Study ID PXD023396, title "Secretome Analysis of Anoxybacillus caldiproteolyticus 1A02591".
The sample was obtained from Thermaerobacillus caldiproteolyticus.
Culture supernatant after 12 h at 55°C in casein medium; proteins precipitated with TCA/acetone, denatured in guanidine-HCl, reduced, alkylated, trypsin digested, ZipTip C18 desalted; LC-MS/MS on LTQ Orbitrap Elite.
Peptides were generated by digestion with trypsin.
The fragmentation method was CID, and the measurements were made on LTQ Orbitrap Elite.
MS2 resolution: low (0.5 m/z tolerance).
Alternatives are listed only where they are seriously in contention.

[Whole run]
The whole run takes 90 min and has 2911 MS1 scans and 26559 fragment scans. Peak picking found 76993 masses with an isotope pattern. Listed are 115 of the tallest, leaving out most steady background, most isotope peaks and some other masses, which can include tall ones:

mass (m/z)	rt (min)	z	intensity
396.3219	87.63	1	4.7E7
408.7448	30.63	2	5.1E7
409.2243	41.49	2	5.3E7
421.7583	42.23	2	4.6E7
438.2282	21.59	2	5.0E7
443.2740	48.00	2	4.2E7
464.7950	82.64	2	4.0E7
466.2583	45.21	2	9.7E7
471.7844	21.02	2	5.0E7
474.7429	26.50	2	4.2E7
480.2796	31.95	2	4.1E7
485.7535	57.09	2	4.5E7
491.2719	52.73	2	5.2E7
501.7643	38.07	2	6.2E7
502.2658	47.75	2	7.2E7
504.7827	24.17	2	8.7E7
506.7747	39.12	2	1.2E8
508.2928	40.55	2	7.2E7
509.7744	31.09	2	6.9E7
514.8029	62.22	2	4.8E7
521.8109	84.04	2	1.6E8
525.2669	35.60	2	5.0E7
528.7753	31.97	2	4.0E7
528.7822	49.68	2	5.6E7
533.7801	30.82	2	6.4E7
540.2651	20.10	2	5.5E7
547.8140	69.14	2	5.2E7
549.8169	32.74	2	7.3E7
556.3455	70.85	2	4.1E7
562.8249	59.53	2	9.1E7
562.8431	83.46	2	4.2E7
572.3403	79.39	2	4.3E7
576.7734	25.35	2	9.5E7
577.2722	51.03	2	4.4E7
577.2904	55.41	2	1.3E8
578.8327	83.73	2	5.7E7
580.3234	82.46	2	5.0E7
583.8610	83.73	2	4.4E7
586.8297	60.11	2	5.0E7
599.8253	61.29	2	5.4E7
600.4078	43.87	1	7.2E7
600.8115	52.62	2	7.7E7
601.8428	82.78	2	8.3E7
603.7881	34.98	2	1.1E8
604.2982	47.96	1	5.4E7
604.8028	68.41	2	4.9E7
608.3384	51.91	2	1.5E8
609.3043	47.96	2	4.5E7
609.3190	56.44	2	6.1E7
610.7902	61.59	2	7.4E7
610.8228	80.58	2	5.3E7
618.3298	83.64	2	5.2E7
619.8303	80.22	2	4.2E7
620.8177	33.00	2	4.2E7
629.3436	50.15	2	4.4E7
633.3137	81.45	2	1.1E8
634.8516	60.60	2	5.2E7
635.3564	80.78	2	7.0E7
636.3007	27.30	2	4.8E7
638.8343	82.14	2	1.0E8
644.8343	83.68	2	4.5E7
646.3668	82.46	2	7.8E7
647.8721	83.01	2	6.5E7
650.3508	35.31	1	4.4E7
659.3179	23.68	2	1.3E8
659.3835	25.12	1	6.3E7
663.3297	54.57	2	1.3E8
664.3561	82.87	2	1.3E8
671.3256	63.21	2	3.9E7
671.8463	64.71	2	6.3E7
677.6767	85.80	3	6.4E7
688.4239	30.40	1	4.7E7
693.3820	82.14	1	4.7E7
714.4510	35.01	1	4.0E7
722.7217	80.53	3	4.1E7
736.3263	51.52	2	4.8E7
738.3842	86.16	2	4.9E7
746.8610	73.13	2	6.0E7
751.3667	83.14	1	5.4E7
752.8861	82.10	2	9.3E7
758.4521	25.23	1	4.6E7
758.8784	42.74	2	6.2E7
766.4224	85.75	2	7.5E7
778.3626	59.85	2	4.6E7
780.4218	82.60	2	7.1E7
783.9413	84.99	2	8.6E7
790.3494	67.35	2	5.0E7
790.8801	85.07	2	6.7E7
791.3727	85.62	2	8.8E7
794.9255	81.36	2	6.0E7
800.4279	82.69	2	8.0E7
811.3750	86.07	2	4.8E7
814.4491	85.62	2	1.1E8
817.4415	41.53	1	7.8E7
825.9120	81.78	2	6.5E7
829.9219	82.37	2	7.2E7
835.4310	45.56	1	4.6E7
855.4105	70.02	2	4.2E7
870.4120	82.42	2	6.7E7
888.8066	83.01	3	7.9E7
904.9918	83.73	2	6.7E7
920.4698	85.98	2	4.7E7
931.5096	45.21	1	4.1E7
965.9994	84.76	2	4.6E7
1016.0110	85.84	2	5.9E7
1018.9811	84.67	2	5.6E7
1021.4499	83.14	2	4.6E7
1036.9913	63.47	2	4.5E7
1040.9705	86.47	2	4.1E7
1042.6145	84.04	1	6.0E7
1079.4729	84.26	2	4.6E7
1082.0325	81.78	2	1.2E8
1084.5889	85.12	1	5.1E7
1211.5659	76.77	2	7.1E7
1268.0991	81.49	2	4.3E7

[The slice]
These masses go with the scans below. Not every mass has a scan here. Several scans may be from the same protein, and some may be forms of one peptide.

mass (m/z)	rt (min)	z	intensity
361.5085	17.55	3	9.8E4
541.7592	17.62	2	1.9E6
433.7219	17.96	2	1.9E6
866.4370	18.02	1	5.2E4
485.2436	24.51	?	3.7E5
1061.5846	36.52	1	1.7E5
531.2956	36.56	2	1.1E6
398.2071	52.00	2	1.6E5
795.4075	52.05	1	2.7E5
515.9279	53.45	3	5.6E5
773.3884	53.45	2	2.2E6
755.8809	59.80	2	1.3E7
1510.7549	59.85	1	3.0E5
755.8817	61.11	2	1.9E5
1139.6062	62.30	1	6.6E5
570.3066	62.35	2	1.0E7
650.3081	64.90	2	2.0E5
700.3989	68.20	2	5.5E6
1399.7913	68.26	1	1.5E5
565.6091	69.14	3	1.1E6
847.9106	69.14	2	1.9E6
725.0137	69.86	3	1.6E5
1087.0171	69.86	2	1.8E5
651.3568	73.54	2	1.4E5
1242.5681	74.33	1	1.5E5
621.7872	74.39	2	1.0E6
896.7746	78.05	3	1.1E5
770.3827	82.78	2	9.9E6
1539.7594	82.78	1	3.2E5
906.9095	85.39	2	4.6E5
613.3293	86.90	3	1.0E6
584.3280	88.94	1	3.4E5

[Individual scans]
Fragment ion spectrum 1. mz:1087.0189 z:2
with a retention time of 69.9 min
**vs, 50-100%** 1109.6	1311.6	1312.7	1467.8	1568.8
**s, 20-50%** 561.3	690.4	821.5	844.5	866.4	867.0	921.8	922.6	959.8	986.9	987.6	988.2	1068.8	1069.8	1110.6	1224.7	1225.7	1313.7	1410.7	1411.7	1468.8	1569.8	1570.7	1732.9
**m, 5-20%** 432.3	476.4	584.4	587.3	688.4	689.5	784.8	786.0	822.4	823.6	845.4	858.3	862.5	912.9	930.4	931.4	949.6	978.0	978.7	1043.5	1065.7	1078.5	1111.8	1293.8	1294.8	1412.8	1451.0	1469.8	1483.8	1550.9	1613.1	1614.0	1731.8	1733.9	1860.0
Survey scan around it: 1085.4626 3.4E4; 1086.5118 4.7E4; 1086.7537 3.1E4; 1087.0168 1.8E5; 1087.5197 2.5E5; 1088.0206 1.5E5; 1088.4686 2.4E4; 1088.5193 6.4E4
Rank 1: SIIQYTGVSDC(cam)KMEEGSLR
Reliability: 0.99
Other candidates: none close
Matched peaks:
1467.8,y13
1311.6,y11
1312.7,y11 M+1
1568.8,y14
1109.6,y9
1569.8,y14 M+1
1468.8,y13 M+1
1110.6,y9 M+1
844.5,b8-H2O
821.5,y7
1224.7,b11 or y10
1732.9,y15 M+1
1410.7,y12
1411.7,y12 M+1
690.4,y6
561.3,y5
949.6,b9 or y8
1731.8,y15
1043.5,y18++
432.3,y4
862.5,b8
1483.8,b13
688.4,b6-H2O
978.0,y17-H2O++
1860.0,y16

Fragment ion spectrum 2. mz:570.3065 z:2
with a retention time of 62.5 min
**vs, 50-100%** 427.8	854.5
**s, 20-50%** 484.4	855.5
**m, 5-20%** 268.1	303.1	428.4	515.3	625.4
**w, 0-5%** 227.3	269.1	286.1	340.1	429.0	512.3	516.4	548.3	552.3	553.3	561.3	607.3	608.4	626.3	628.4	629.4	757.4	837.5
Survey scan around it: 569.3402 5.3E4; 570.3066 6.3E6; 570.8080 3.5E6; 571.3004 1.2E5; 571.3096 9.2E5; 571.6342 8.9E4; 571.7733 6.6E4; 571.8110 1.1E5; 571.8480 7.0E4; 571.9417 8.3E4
Rank 1: ATIPELPDQR
Reliability: 0.99
Other candidates: none close
Matched peaks:
427.8,y7++
854.5,y7
484.4,y8++
855.5,y7 M+1
515.3,y4
268.1,b3-H2O
625.4,b6
303.1,y2
628.4,y5
561.3,prec-H2O++
607.3,b6-H2O
516.4,y4 M+1
629.4,y5 M+1
512.3,b5
626.3,b6 M+1

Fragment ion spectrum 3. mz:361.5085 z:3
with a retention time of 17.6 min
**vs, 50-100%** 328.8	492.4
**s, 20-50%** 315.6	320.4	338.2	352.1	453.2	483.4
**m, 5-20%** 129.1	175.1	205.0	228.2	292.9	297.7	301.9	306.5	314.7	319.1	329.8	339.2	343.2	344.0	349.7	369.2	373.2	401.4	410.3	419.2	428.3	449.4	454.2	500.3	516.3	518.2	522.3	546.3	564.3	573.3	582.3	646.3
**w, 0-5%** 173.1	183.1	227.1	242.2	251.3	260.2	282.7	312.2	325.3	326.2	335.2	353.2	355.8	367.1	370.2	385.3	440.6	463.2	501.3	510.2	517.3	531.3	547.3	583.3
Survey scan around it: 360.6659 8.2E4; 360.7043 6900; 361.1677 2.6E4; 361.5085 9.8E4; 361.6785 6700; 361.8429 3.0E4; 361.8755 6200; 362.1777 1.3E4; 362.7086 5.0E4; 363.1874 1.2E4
Rank 1: VKEGSEDYR
Reliability: 0.99
Other candidates: none close
Matched peaks:
492.4,y8++
328.8,y8+++
453.2,y3
338.2,y2
315.6,b6++
175.1,y1
228.2,b2
419.2,y7-H2O++
428.3,y7++
373.2,b7++
454.2,y3 M+1
582.3,y4
583.3,y4 M+1

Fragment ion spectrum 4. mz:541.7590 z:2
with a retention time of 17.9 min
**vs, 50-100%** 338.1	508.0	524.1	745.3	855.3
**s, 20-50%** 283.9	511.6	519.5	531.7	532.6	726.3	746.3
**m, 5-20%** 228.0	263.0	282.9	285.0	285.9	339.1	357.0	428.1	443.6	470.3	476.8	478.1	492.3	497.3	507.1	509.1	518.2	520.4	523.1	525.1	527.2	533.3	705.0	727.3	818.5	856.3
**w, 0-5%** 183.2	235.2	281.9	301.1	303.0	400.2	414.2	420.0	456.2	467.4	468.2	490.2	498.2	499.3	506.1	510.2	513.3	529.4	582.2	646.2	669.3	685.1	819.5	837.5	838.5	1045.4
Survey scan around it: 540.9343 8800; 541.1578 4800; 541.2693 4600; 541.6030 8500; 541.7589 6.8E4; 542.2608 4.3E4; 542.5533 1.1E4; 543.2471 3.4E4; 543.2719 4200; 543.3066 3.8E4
The same neutral mass as scan 3, at another charge and at about the same time. Shared peaks include scan 3's b2, y2, y4, y7++ and y8++.
Rank 1: VKEGSEDYR
Reliability: 0.99
Other candidates: none close
Matched peaks:
338.1,y2
745.3,b7
855.3,y7
532.6,prec-H2O++
726.3,y6
746.3,b7 M+1
856.3,y7 M+1
492.3,y8++
228.0,b2
357.0,b3
428.1,y7++
414.2,b4
669.3,y5
582.2,y4

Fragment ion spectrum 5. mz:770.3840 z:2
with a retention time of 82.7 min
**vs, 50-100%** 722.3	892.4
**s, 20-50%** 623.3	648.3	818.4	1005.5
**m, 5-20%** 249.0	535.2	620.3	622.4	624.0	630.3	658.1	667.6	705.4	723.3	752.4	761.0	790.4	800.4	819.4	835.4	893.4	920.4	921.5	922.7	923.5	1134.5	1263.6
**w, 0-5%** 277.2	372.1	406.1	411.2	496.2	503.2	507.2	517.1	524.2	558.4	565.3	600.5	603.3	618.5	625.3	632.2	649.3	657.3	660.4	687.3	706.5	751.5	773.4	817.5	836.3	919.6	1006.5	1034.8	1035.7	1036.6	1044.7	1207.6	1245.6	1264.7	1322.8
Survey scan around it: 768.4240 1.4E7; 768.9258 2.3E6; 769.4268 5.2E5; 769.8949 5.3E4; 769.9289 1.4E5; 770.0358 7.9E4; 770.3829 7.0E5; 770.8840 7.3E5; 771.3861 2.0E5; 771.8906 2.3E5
Rank 1: YIEELGLPEYDAK
Reliability: 0.99
Other candidates: none close
Matched peaks:
722.3,y6
892.4,y8
818.4,b7
648.3,b5
1005.5,y9
623.3,y11-H2O++
1263.6,y11
835.4,y7
705.4,b6
535.2,b4
893.4,y8 M+1
1134.5,y10
723.3,y6 M+1
620.3,a5
800.4,b7-H2O
790.4,a7
249.0,a2
630.3,b5-H2O
819.4,b7 M+1
406.1,b3
687.3,b6-H2O
517.1,b4-H2O
277.2,b2
496.2,y4
649.3,b5 M+1
1207.6,b10
1245.6,y11-H2O
507.2,a4
1006.5,y9 M+1
706.5,b6 M+1
1264.7,y11 M+1
625.3,y5
836.3,y7 M+1

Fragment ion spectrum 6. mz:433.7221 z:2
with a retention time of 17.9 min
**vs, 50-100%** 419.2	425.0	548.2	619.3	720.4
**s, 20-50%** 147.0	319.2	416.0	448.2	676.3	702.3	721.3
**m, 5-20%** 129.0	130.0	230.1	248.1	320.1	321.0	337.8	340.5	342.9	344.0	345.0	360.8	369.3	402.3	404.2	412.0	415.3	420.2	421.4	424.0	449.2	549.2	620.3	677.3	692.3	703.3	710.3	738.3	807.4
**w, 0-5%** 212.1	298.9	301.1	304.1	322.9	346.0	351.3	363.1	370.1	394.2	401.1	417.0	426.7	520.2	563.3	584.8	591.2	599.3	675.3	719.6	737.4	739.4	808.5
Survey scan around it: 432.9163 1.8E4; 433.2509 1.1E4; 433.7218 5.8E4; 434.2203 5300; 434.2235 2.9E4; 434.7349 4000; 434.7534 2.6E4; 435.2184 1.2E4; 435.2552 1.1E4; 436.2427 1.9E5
Rank 1: RFDEATK
Reliability: 0.99
Other candidates: none close
Matched peaks:
425.0,prec-H2O++
419.2,b3
720.4,b6
619.3,b5
548.2,b4
448.2,y4
319.2,y3
721.3,b6 M+1
147.0,y1
702.3,b6-H2O
620.3,b5 M+1
420.2,b3 M+1
248.1,y2
549.2,b4 M+1
129.0,a1 or y1-H2O
230.1,y2-H2O
449.2,y4 M+1
703.3,b6-H2O M+1
710.3,y6
301.1,y3-H2O
591.2,a5
520.2,a4
304.1,b2
401.1,b3-H2O
563.3,y5

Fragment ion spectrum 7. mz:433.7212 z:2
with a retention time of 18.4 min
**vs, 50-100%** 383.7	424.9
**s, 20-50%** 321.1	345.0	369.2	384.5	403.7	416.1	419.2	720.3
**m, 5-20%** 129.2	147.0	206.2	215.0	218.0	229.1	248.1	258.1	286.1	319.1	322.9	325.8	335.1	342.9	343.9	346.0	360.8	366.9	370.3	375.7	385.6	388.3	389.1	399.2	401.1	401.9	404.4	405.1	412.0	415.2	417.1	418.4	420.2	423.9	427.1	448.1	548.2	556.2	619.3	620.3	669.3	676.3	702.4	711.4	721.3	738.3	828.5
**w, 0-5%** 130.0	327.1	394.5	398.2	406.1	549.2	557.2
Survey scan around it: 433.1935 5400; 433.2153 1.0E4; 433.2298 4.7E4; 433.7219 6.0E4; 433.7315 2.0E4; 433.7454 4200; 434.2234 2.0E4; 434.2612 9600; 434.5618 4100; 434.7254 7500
Same precursor as scan 6. Recurring here: that scan's b3, b4, b5, b6, y1, y2, y3 and y4.
Rank 1: RFDEATK
Reliability: 0.95
Other candidates: none close
Matched peaks:
424.9,prec-H2O++
419.2,b3
720.3,b6
619.3,b5
548.2,b4
448.1,y4
319.1,y3
147.0,y1
401.1,b3-H2O
286.1,b2-H2O
620.3,b5 M+1
721.3,b6 M+1
702.4,b6-H2O
248.1,y2
420.2,b3 M+1
549.2,b4 M+1

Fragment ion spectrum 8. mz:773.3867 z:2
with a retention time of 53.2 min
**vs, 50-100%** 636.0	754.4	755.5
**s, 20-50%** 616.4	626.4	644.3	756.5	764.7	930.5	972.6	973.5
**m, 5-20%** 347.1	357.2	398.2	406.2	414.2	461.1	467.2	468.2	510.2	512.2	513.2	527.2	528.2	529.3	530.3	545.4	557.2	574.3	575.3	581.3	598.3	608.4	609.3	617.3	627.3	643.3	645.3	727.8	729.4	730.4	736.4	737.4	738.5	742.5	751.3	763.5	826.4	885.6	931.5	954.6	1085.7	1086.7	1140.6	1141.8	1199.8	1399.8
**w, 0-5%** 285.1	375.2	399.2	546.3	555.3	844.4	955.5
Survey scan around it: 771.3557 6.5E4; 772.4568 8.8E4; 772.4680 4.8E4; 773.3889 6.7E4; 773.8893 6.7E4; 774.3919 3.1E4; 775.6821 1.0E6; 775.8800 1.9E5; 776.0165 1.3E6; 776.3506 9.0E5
Rank 1: C(cam)DANISLRPIGSDK
Reliability: 0.99
Other candidates: none close
Matched peaks:
755.5,y7-NH3
636.0,y12++
972.6,y9
756.5,y7-NH3 M+1
764.7,prec-H2O++
973.5,y9 M+1
644.3,b6-NH3
616.4,y6
930.5,b8
643.3,b6-H2O
598.3,y6-H2O
461.1,b4
645.3,b6-NH3 M+1
885.6,y8
931.5,b8 M+1
1085.7,y10
1140.6,b10
347.1,b3
1399.8,b13
557.2,b5-NH3
406.2,y4
954.6,y9-H2O
617.3,y6 M+1
1086.7,y10 M+1
1199.8,y11
1141.8,b10 M+1
574.3,b5

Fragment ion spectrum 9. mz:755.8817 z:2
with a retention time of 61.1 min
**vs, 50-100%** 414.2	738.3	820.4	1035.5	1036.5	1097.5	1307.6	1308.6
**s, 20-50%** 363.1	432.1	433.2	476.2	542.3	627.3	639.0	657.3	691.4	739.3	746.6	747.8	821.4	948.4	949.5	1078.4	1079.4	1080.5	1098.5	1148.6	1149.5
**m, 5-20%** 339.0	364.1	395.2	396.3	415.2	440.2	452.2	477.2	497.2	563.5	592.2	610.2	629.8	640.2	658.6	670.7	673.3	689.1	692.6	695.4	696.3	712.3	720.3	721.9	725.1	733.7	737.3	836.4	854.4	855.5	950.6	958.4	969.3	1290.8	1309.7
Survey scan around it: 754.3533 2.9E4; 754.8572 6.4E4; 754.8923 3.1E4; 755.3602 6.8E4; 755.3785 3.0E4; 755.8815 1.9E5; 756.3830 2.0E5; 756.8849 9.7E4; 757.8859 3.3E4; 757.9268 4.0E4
Rank 1: AYQISQYDQPIGK
Reliability: 0.99
Other candidates: none close
Matched peaks:
1035.5,y9
414.2,y4
1097.5,b9
1307.6,b11
1036.5,y9 M+1
820.4,y7
1308.6,b11 M+1
1079.4,b9-H2O
747.8,prec-NH3++
1098.5,b9 M+1
639.0,y11++
1148.6,y10
746.6,prec-H2O++
476.2,b4
821.4,y7 M+1
657.3,y6
948.4,y8
1080.5,b9-H2O M+1
1149.5,y10 M+1
691.4,b6
363.1,b3
542.3,y5
949.5,y8 M+1
854.4,b7
415.2,y4 M+1
969.3,b8
396.3,y4-H2O
673.3,b6-H2O
720.3,y12++
836.4,b7-H2O
855.5,b7 M+1
477.2,b4 M+1

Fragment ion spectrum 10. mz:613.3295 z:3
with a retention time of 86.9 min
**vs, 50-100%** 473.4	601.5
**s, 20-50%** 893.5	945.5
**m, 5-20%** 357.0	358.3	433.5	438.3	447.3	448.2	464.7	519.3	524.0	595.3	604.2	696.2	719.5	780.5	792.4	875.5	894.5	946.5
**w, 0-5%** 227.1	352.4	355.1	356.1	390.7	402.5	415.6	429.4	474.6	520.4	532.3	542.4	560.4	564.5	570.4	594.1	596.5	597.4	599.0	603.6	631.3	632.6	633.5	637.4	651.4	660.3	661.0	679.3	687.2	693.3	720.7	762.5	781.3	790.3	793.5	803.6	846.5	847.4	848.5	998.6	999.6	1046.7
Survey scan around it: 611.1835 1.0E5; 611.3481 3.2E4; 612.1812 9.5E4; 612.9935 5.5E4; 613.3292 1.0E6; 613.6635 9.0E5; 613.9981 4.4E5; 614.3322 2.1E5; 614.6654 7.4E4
Rank 1: ELHDIALTPESLAGMIK
Reliability: 0.99
Other candidates: none close
Matched peaks:
473.4,y9++
893.5,b8
945.5,y9
524.0,y10++
792.4,b7
894.5,b8 M+1
438.3,b8-H2O++
946.5,y9 M+1
719.5,y7
604.2,b11++
448.2,y4
447.3,b8++
519.3,y5
696.2,b13++
875.5,b8-H2O
679.3,b6
720.7,y7 M+1
793.5,b7 M+1
560.4,b10++
848.5,y8
520.4,y5 M+1

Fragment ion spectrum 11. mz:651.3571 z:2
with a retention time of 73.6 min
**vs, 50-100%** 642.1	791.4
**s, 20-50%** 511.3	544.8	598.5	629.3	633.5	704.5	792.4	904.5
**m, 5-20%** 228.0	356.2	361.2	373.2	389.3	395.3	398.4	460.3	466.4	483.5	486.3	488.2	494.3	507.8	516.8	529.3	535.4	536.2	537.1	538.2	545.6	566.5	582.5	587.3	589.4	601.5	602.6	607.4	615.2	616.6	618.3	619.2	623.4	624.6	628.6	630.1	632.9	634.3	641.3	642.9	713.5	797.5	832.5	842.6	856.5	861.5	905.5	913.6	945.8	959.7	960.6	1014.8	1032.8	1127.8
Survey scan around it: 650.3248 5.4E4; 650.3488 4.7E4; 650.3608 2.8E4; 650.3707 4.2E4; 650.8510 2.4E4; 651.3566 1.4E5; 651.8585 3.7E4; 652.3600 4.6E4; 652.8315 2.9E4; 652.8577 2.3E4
Rank 1: GLVQISDEATLR
Reliability: 0.99
Other candidates: none close
Matched peaks:
642.1,prec-H2O++
791.4,y7
904.5,y8
598.5,b6
511.3,b5
704.5,y6
792.4,y7 M+1
389.3,y3
566.5,y10++
1032.8,y9
516.8,y9++
494.3,b5-NH3
460.3,y4
913.6,b9
905.5,y8 M+1
589.4,y5
842.6,b8
713.5,b7
398.4,b4
483.5,a5
1127.8,b11

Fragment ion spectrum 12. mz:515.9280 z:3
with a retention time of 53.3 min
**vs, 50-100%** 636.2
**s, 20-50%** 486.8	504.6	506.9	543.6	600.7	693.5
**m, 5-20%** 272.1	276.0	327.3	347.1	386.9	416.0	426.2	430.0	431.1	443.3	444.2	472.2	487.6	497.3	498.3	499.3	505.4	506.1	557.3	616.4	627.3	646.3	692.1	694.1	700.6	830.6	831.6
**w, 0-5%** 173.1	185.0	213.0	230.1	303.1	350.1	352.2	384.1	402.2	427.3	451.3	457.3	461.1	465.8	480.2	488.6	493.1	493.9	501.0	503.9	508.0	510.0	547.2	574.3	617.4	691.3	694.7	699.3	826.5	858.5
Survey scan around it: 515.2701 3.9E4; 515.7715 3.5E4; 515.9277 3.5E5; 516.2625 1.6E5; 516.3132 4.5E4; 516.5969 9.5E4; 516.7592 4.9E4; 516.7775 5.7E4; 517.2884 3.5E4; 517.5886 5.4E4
The same neutral mass as scan 8, at another charge and at about the same time. Recurring here: that scan's b3, b4, b5, y6 and y12++.
Rank 1: C(cam)DANISLRPIGSDK
Reliability: 0.99
Other candidates: none close
Matched peaks:
636.2,y12++
486.8,y9++
543.6,y10++
600.7,y11++
693.5,y13++
443.3,y8++
616.4,y6
276.0,b2
557.3,b5-NH3
347.1,b3
574.3,b5
617.4,y6 M+1
461.1,b4

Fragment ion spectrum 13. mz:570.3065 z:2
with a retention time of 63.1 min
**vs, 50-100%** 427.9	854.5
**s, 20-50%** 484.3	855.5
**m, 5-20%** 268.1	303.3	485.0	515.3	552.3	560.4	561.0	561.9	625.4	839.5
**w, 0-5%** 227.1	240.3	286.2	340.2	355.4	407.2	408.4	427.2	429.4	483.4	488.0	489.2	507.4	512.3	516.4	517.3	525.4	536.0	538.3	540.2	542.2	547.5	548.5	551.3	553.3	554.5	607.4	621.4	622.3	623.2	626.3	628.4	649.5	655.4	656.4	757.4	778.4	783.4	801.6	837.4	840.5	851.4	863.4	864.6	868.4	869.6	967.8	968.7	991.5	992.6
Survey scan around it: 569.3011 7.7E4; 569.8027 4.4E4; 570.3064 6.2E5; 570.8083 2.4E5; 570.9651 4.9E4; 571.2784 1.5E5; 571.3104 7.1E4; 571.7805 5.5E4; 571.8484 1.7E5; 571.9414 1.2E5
The same precursor as scan 2. Shared peaks include scan 2's b5, b6, y2, y4, y5, y7 and y7++.
Rank 1: ATIPELPDQR
Reliability: 0.99
Other candidates: none close
Matched peaks:
427.9,y7++
854.5,y7
855.5,y7 M+1
484.3,y8++ or a5
515.3,y4
268.1,b3-H2O
303.3,y2
625.4,b6
516.4,y4 M+1
628.4,y5
607.4,b6-H2O
512.3,b5
626.3,b6 M+1

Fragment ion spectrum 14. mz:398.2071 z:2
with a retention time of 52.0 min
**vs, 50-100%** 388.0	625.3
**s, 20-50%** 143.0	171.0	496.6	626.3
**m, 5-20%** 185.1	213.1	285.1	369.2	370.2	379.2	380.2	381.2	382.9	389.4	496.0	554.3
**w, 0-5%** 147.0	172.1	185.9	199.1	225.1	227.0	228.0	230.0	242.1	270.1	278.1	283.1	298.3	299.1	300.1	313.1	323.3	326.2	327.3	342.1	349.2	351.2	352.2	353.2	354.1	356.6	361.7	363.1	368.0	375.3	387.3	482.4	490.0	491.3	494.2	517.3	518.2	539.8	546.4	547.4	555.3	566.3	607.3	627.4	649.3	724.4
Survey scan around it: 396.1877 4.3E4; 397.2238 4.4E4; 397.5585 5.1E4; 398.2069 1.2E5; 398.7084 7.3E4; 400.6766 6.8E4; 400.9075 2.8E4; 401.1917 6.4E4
Rank 1: AVEFAMK
Reliability: 0.99
Other candidates: none close
Matched peaks:
625.3,y5
496.6,y4
171.0,b2
143.0,a2
626.3,y5 M+1
389.4,prec-H2O++
300.1,b3
649.3,b6
147.0,y1
518.2,b5
349.2,y3
278.1,y2

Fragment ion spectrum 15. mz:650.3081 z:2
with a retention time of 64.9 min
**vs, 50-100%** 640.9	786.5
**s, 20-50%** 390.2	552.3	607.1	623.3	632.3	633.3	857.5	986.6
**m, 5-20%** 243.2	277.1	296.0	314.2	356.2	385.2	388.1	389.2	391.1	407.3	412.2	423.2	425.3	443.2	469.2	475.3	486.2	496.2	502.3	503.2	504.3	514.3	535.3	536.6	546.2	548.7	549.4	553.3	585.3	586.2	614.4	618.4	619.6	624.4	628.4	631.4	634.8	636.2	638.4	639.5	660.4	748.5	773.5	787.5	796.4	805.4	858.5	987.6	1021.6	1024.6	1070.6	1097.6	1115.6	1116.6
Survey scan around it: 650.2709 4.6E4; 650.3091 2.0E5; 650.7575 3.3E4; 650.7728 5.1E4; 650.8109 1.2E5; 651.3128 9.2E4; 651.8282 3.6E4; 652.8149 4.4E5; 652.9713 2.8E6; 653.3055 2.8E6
Rank 1: SPEEAYAYLEK
Reliability: 0.99
Other candidates: none close
Matched peaks:
640.9,prec-H2O++
786.5,y6
607.1,y10++
857.5,y7
623.3,y5
986.6,y8
552.3,y4
787.5,y6 M+1
1115.6,y9
858.5,y7 M+1
514.3,b5
443.2,b4
1116.6,y9 M+1
987.6,y8 M+1
314.2,b3
389.2,y3
624.4,y5 M+1
1024.6,b9
553.3,y4 M+1
496.2,b5-H2O
535.3,y4-NH3
486.2,a5
1097.6,y9-H2O
425.3,b4-H2O

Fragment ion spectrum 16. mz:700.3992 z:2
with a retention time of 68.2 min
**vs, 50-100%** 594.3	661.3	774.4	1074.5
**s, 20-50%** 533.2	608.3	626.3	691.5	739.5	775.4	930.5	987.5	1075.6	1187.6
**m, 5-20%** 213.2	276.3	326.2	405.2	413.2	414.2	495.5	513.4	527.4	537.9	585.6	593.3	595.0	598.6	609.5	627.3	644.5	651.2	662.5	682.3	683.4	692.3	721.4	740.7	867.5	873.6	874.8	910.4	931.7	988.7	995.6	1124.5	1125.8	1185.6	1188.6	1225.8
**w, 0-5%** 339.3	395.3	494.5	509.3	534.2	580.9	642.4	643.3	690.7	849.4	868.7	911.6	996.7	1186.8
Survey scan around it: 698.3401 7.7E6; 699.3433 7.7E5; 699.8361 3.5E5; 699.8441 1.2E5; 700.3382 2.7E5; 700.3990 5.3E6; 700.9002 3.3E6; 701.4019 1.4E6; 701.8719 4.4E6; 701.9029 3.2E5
Rank 1: VLLSGGVIQQETR
Reliability: 0.99
Other candidates: none close
Matched peaks:
774.4,y6
594.3,y11++
661.3,y5
1074.5,y10
987.5,y9
626.3,b7
533.2,y4
930.5,y8
739.5,b8
1075.6,y10 M+1
775.4,y6 M+1
1187.6,y11
691.5,prec-H2O++
608.3,b7-H2O
988.7,y9 M+1
662.5,y5 M+1
867.5,b9
873.6,y7
527.4,b6
627.3,b7 M+1
1188.6,y11 M+1
413.2,b4
276.3,y2
213.2,b2
740.7,b8 M+1
721.4,b8-H2O
326.2,b3
1124.5,b11
609.5,b7-H2O M+1
995.6,b10
874.8,y7 M+1
405.2,y3
537.9,y10++
1225.8,b12
509.3,b6-H2O
534.2,y4 M+1
395.3,b4-H2O
643.3,y5-H2O
996.7,b10 M+1
868.7,b9 M+1
849.4,b9-H2O

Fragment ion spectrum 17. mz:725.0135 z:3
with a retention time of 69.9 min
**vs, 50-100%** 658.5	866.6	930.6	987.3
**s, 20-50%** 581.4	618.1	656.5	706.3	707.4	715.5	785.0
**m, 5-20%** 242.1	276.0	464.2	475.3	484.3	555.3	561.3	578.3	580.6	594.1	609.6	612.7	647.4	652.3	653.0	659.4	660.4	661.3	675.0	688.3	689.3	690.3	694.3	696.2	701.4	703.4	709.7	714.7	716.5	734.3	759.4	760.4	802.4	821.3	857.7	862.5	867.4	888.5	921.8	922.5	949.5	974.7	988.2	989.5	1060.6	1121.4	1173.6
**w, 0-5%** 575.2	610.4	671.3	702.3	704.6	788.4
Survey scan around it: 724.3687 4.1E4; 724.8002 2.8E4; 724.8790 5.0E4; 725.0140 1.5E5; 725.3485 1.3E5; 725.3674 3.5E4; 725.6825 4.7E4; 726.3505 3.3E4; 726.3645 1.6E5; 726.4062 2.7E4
Same neutral mass as scan 1, at another charge and at about the same time. The peaks in common include that scan's b8, y5 and y7.
Rank 1: SIIQYTGVSDC(cam)KMEEGSLR
Reliability: 0.99
Other candidates: none close
Matched peaks:
987.3,y17++
866.6,y15++
930.6,y16++
658.5,y17+++
785.0,y14++
706.3,b6 or y12++
656.5,y11++
689.3,b6-NH3
612.7,y10++ or b11++
561.3,y5
734.3,y13++
688.3,b6-H2O
555.3,y9++
862.5,b8
821.3,y7

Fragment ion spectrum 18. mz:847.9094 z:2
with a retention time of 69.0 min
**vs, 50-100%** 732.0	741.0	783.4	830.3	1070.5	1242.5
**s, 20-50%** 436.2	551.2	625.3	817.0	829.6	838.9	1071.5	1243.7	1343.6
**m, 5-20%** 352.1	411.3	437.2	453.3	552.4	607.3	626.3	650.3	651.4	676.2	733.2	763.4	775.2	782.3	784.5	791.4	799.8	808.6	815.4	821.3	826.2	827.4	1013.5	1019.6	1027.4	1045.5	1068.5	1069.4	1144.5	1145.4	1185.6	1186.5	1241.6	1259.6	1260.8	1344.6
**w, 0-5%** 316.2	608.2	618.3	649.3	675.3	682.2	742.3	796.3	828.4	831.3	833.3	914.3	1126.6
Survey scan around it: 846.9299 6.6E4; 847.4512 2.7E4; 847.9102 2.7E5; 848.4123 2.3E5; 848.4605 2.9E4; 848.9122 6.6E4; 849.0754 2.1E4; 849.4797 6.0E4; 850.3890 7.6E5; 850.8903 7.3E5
Rank 1: LTHTGDGYSLVDFNR
Reliability: 0.99
Other candidates: none close
Matched peaks:
741.0,y13++
732.0,y13-H2O++
1242.5,y11
1070.5,y9
838.9,prec-H2O++
436.2,y3
1343.6,y12
551.2,y4
625.3,b6
1071.5,y9 M+1
1243.7,y11 M+1
1144.5,b11
1344.6,y12 M+1
791.4,y14++
827.4,b8-H2O
1259.6,b12
650.3,y5
1185.6,y10
607.3,b6-H2O
1045.5,b10
626.3,b6 M+1
1145.4,b11 M+1
552.4,y4 M+1
352.1,b3
1186.5,y10 M+1
763.4,y6
1241.6,b12-H2O
1027.4,b10-H2O
1013.5,y8
453.3,b4
437.2,y3 M+1
651.4,y5 M+1
914.3,b9-H2O
1126.6,b11-H2O
828.4,b8-H2O M+1
682.2,b7
833.3,y7-NH3

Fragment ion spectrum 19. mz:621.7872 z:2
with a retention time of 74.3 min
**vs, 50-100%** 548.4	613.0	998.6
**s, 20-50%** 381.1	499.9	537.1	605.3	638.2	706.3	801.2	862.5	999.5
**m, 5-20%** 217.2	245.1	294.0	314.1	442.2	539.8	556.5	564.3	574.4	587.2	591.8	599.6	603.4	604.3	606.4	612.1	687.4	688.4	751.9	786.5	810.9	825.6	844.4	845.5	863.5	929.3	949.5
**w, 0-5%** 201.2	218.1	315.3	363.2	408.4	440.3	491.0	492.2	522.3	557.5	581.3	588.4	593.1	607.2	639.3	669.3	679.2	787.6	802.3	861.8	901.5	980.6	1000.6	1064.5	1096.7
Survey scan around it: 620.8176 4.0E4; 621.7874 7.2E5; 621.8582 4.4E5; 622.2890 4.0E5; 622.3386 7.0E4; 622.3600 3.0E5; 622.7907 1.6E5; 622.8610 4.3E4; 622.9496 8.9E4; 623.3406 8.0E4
Against scan 1, this peptide measures about 930.46 Da lighter. Recurring here: scan 1's b8. Moved by the same mass: scan 1's y11 to 381.1 (y3 here), y13 to 537.1 (y5 here), y14 to 638.2 (y6 here), y15 to 801.2 (y7 here), y16 to 929.3 (y8 here).
Rank 1: SIIQYTGVSDC(cam)
Reliability: 0.99
Other candidates: none close
Matched peaks:
613.0,prec-H2O++
638.2,y6
862.5,b8
605.3,b5
537.1,y5
801.2,y7
381.1,y3
706.3,b6
929.3,y8
844.4,b8-H2O
863.5,b8 M+1
442.2,b4
606.4,b5 M+1
314.1,b3
294.0,y2
949.5,b9
587.2,b5-H2O
639.3,y6 M+1
802.3,y7 M+1
1064.5,b10
201.2,b2

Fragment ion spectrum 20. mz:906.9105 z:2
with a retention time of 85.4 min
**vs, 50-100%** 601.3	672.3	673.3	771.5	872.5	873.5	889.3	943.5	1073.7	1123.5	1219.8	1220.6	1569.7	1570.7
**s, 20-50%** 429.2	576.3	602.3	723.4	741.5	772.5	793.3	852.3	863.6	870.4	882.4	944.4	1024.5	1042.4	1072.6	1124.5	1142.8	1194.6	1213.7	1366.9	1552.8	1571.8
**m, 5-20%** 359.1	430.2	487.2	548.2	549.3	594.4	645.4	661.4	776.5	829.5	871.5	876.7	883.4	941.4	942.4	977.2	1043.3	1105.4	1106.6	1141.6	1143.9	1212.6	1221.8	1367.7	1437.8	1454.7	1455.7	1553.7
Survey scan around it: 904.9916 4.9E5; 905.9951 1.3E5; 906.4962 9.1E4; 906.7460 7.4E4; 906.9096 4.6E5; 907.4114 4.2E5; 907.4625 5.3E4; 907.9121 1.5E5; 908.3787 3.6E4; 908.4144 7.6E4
Rank 1: EMADFFEATVANGADPK
Reliability: 0.99
Other candidates: none close
Matched peaks:
672.3,y7
872.5,y9
1569.7,b15
1570.7,b15 M+1
601.3,y6
943.5,y10
1219.8,y12
873.5,y9 M+1
1123.5,b10-H2O
771.5,y8
1220.6,y12 M+1
1072.6,y11
576.3,b5-H2O
944.4,y10 M+1
870.4,b7
741.5,y14++ or b6
429.2,b4-H2O
1024.5,b9-H2O
772.5,y8 M+1
602.3,y6 M+1
1124.5,b10-H2O M+1
1194.6,b11-H2O
852.3,b7-H2O
723.4,b6-H2O
1042.4,b9
1552.8,y15
487.2,y5
1141.6,b10
1212.6,b11
941.4,b8
871.5,b7 M+1
594.4,b5
1553.7,y15 M+1
1043.3,b9 M+1
430.2,y4
1454.7,b14
359.1,y3

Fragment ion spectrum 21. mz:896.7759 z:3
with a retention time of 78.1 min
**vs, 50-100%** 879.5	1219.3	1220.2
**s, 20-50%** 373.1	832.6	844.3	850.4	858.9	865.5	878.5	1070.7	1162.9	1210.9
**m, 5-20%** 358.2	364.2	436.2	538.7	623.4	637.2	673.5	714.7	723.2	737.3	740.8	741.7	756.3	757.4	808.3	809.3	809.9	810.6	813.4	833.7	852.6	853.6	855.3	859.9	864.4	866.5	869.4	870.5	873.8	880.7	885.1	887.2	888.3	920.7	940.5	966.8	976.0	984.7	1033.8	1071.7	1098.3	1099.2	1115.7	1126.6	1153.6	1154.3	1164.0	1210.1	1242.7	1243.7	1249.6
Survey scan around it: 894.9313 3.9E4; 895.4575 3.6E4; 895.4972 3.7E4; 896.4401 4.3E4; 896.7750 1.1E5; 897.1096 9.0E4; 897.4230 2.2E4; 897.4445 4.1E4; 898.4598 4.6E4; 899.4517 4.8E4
Rank 1: IHLEEDAGKLTHTGDGYSLVDFNR as its M+1 isotope
Reliability: 0.99
Other candidates: none close
Matched peaks:
1219.3,y22++
858.9,y23+++
1070.7,y9
1162.9,y21++
865.5,b8
850.4,y7
1071.7,y9 M+1
1242.7,y11
737.3,b6
1098.3,y20++
1033.8,y19++
364.2,b3
1126.6,b21++
1243.7,y11 M+1
940.5,y17++
808.3,b7
813.4,y22+++
740.8,y13++
976.0,y18++
436.2,y3

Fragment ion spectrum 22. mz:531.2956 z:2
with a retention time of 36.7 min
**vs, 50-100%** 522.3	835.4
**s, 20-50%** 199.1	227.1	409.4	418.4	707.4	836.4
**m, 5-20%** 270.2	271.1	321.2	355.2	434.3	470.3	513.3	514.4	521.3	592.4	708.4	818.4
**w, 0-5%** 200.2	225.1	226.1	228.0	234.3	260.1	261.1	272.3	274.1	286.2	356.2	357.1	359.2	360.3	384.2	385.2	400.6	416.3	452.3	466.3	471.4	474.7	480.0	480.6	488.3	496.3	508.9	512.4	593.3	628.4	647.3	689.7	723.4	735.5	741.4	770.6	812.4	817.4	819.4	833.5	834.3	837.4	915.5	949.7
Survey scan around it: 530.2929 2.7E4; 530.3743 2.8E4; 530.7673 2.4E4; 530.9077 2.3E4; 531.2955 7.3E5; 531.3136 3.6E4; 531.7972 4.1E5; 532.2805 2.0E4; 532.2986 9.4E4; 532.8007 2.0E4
Rank 1: LIQN(deam)GTISSK
Reliability: 0.99
Other candidates: none close
Matched peaks:
835.4,y8
522.3,prec-H2O++
418.4,y8++
707.4,y7
836.4,y8 M+1
199.1,a2
227.1,b2
409.4,y8-H2O++
818.4,y8-NH3
355.2,b3
708.4,y7 M+1
592.4,y6
321.2,y3
470.3,b4
434.3,y4
817.4,y8-H2O
723.4,b7-H2O
741.4,b7
819.4,y8-NH3 M+1
356.2,b3 M+1
593.3,y6 M+1
915.5,b9
471.4,b4 M+1

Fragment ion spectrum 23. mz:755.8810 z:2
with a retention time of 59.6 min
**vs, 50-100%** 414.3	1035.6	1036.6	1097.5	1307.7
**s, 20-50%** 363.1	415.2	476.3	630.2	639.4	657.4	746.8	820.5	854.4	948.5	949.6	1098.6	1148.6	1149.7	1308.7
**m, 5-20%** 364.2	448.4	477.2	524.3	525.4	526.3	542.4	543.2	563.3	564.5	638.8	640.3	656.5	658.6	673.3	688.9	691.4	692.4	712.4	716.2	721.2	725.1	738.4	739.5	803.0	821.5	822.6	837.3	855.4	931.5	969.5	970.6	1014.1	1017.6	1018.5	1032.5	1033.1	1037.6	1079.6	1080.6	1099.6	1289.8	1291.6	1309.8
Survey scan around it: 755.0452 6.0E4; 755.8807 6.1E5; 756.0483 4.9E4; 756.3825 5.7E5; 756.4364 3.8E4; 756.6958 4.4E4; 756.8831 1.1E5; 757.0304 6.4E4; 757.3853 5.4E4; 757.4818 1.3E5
Same precursor as scan 9. Recurring here: scan 9's y4, y5, y6, y7, y8, y9, y10 and y11++.
Rank 1: AYQISQYDQPIGK
Reliability: 0.99
Other candidates: none close
Matched peaks:
1035.6,y9
414.3,y4
1097.5,b9
1036.6,y9 M+1
1307.7,b11
820.5,y7
1098.6,b9 M+1
1148.6,y10
363.1,b3
1308.7,b11 M+1
657.4,y6
948.5,y8
476.3,b4
746.8,prec-H2O++
1149.7,y10 M+1
854.4,b7
415.2,y4 M+1
691.4,b6
969.5,b8
821.5,y7 M+1
638.8,y11++
855.4,b7 M+1
542.4,y5
563.3,b5
673.3,b6-H2O
525.4,y5-NH3
1080.6,b9-NH3
1018.5,y9-NH3
1017.6,y9-H2O
658.6,y6 M+1
448.4,a4
970.6,b8 M+1
1079.6,b9-H2O
837.3,b7-NH3
692.4,b6 M+1
543.2,y5 M+1
931.5,y8-NH3
564.5,b5 M+1
477.2,b4 M+1
524.3,y5-H2O
364.2,b3 M+1

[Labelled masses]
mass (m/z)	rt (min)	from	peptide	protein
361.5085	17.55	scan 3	VKEGSEDYR	gatB
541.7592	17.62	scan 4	VKEGSEDYR	gatB
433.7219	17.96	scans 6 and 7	RFDEATK	gatB
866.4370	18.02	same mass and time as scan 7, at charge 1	RFDEATK	gatB
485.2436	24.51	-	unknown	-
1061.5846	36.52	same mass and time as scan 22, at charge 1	LIQN(deam)GTISSK	gatB
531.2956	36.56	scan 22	LIQN(deam)GTISSK	gatB
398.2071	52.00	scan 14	AVEFAMK	gatB
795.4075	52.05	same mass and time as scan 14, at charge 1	AVEFAMK	gatB
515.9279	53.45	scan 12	C(cam)DANISLRPIGSDK	gatB
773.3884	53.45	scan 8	C(cam)DANISLRPIGSDK	gatB
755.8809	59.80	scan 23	AYQISQYDQPIGK	gatB
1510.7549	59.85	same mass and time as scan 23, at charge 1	AYQISQYDQPIGK	gatB
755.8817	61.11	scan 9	AYQISQYDQPIGK	gatB
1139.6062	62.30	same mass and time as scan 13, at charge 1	ATIPELPDQR	gatB
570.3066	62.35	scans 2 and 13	ATIPELPDQR	gatB
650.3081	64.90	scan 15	SPEEAYAYLEK	gatB
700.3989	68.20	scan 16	VLLSGGVIQQETR	gatB
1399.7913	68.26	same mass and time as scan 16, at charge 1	VLLSGGVIQQETR	gatB
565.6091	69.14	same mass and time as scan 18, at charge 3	LTHTGDGYSLVDFNR	gatB
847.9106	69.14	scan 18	LTHTGDGYSLVDFNR	gatB
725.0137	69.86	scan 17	SIIQYTGVSDC(cam)KMEEGSLR	gatB
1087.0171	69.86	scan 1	SIIQYTGVSDC(cam)KMEEGSLR	gatB
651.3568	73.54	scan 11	GLVQISDEATLR	gatB
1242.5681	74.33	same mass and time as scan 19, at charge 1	SIIQYTGVSDC(cam)	gatB
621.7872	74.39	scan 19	SIIQYTGVSDC(cam)	gatB
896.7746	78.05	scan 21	IHLEEDAGKLTHTGDGYSLVDFNR as its M+1 isotope	gatB
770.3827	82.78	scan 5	YIEELGLPEYDAK	gatB
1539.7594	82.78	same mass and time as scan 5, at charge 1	YIEELGLPEYDAK	gatB
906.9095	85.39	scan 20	EMADFFEATVANGADPK	gatB
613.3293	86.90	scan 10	ELHDIALTPESLAGMIK	gatB
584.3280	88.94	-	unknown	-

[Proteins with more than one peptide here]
- Scans 1, 2, 3, 4, 5, 6, 7, 8, 9, 10, 11, 12, 13, 14, 15, 16, 17, 18, 19, 20, 21, 22 and 23: 17 peptides of Aspartyl/glutamyl-tRNA(Asn/Gln) amidotransferase subunit B (gatB, A0A7V9ZA53, Thermaerobacillus caldiproteolyticus). These scans cover residues 55-61, 89-101, 121-144, 160-170, 173-205, 235-254, 261-269, 291-300, 304-316, 323-339, 359-385 and 409-420 of its 476 residues.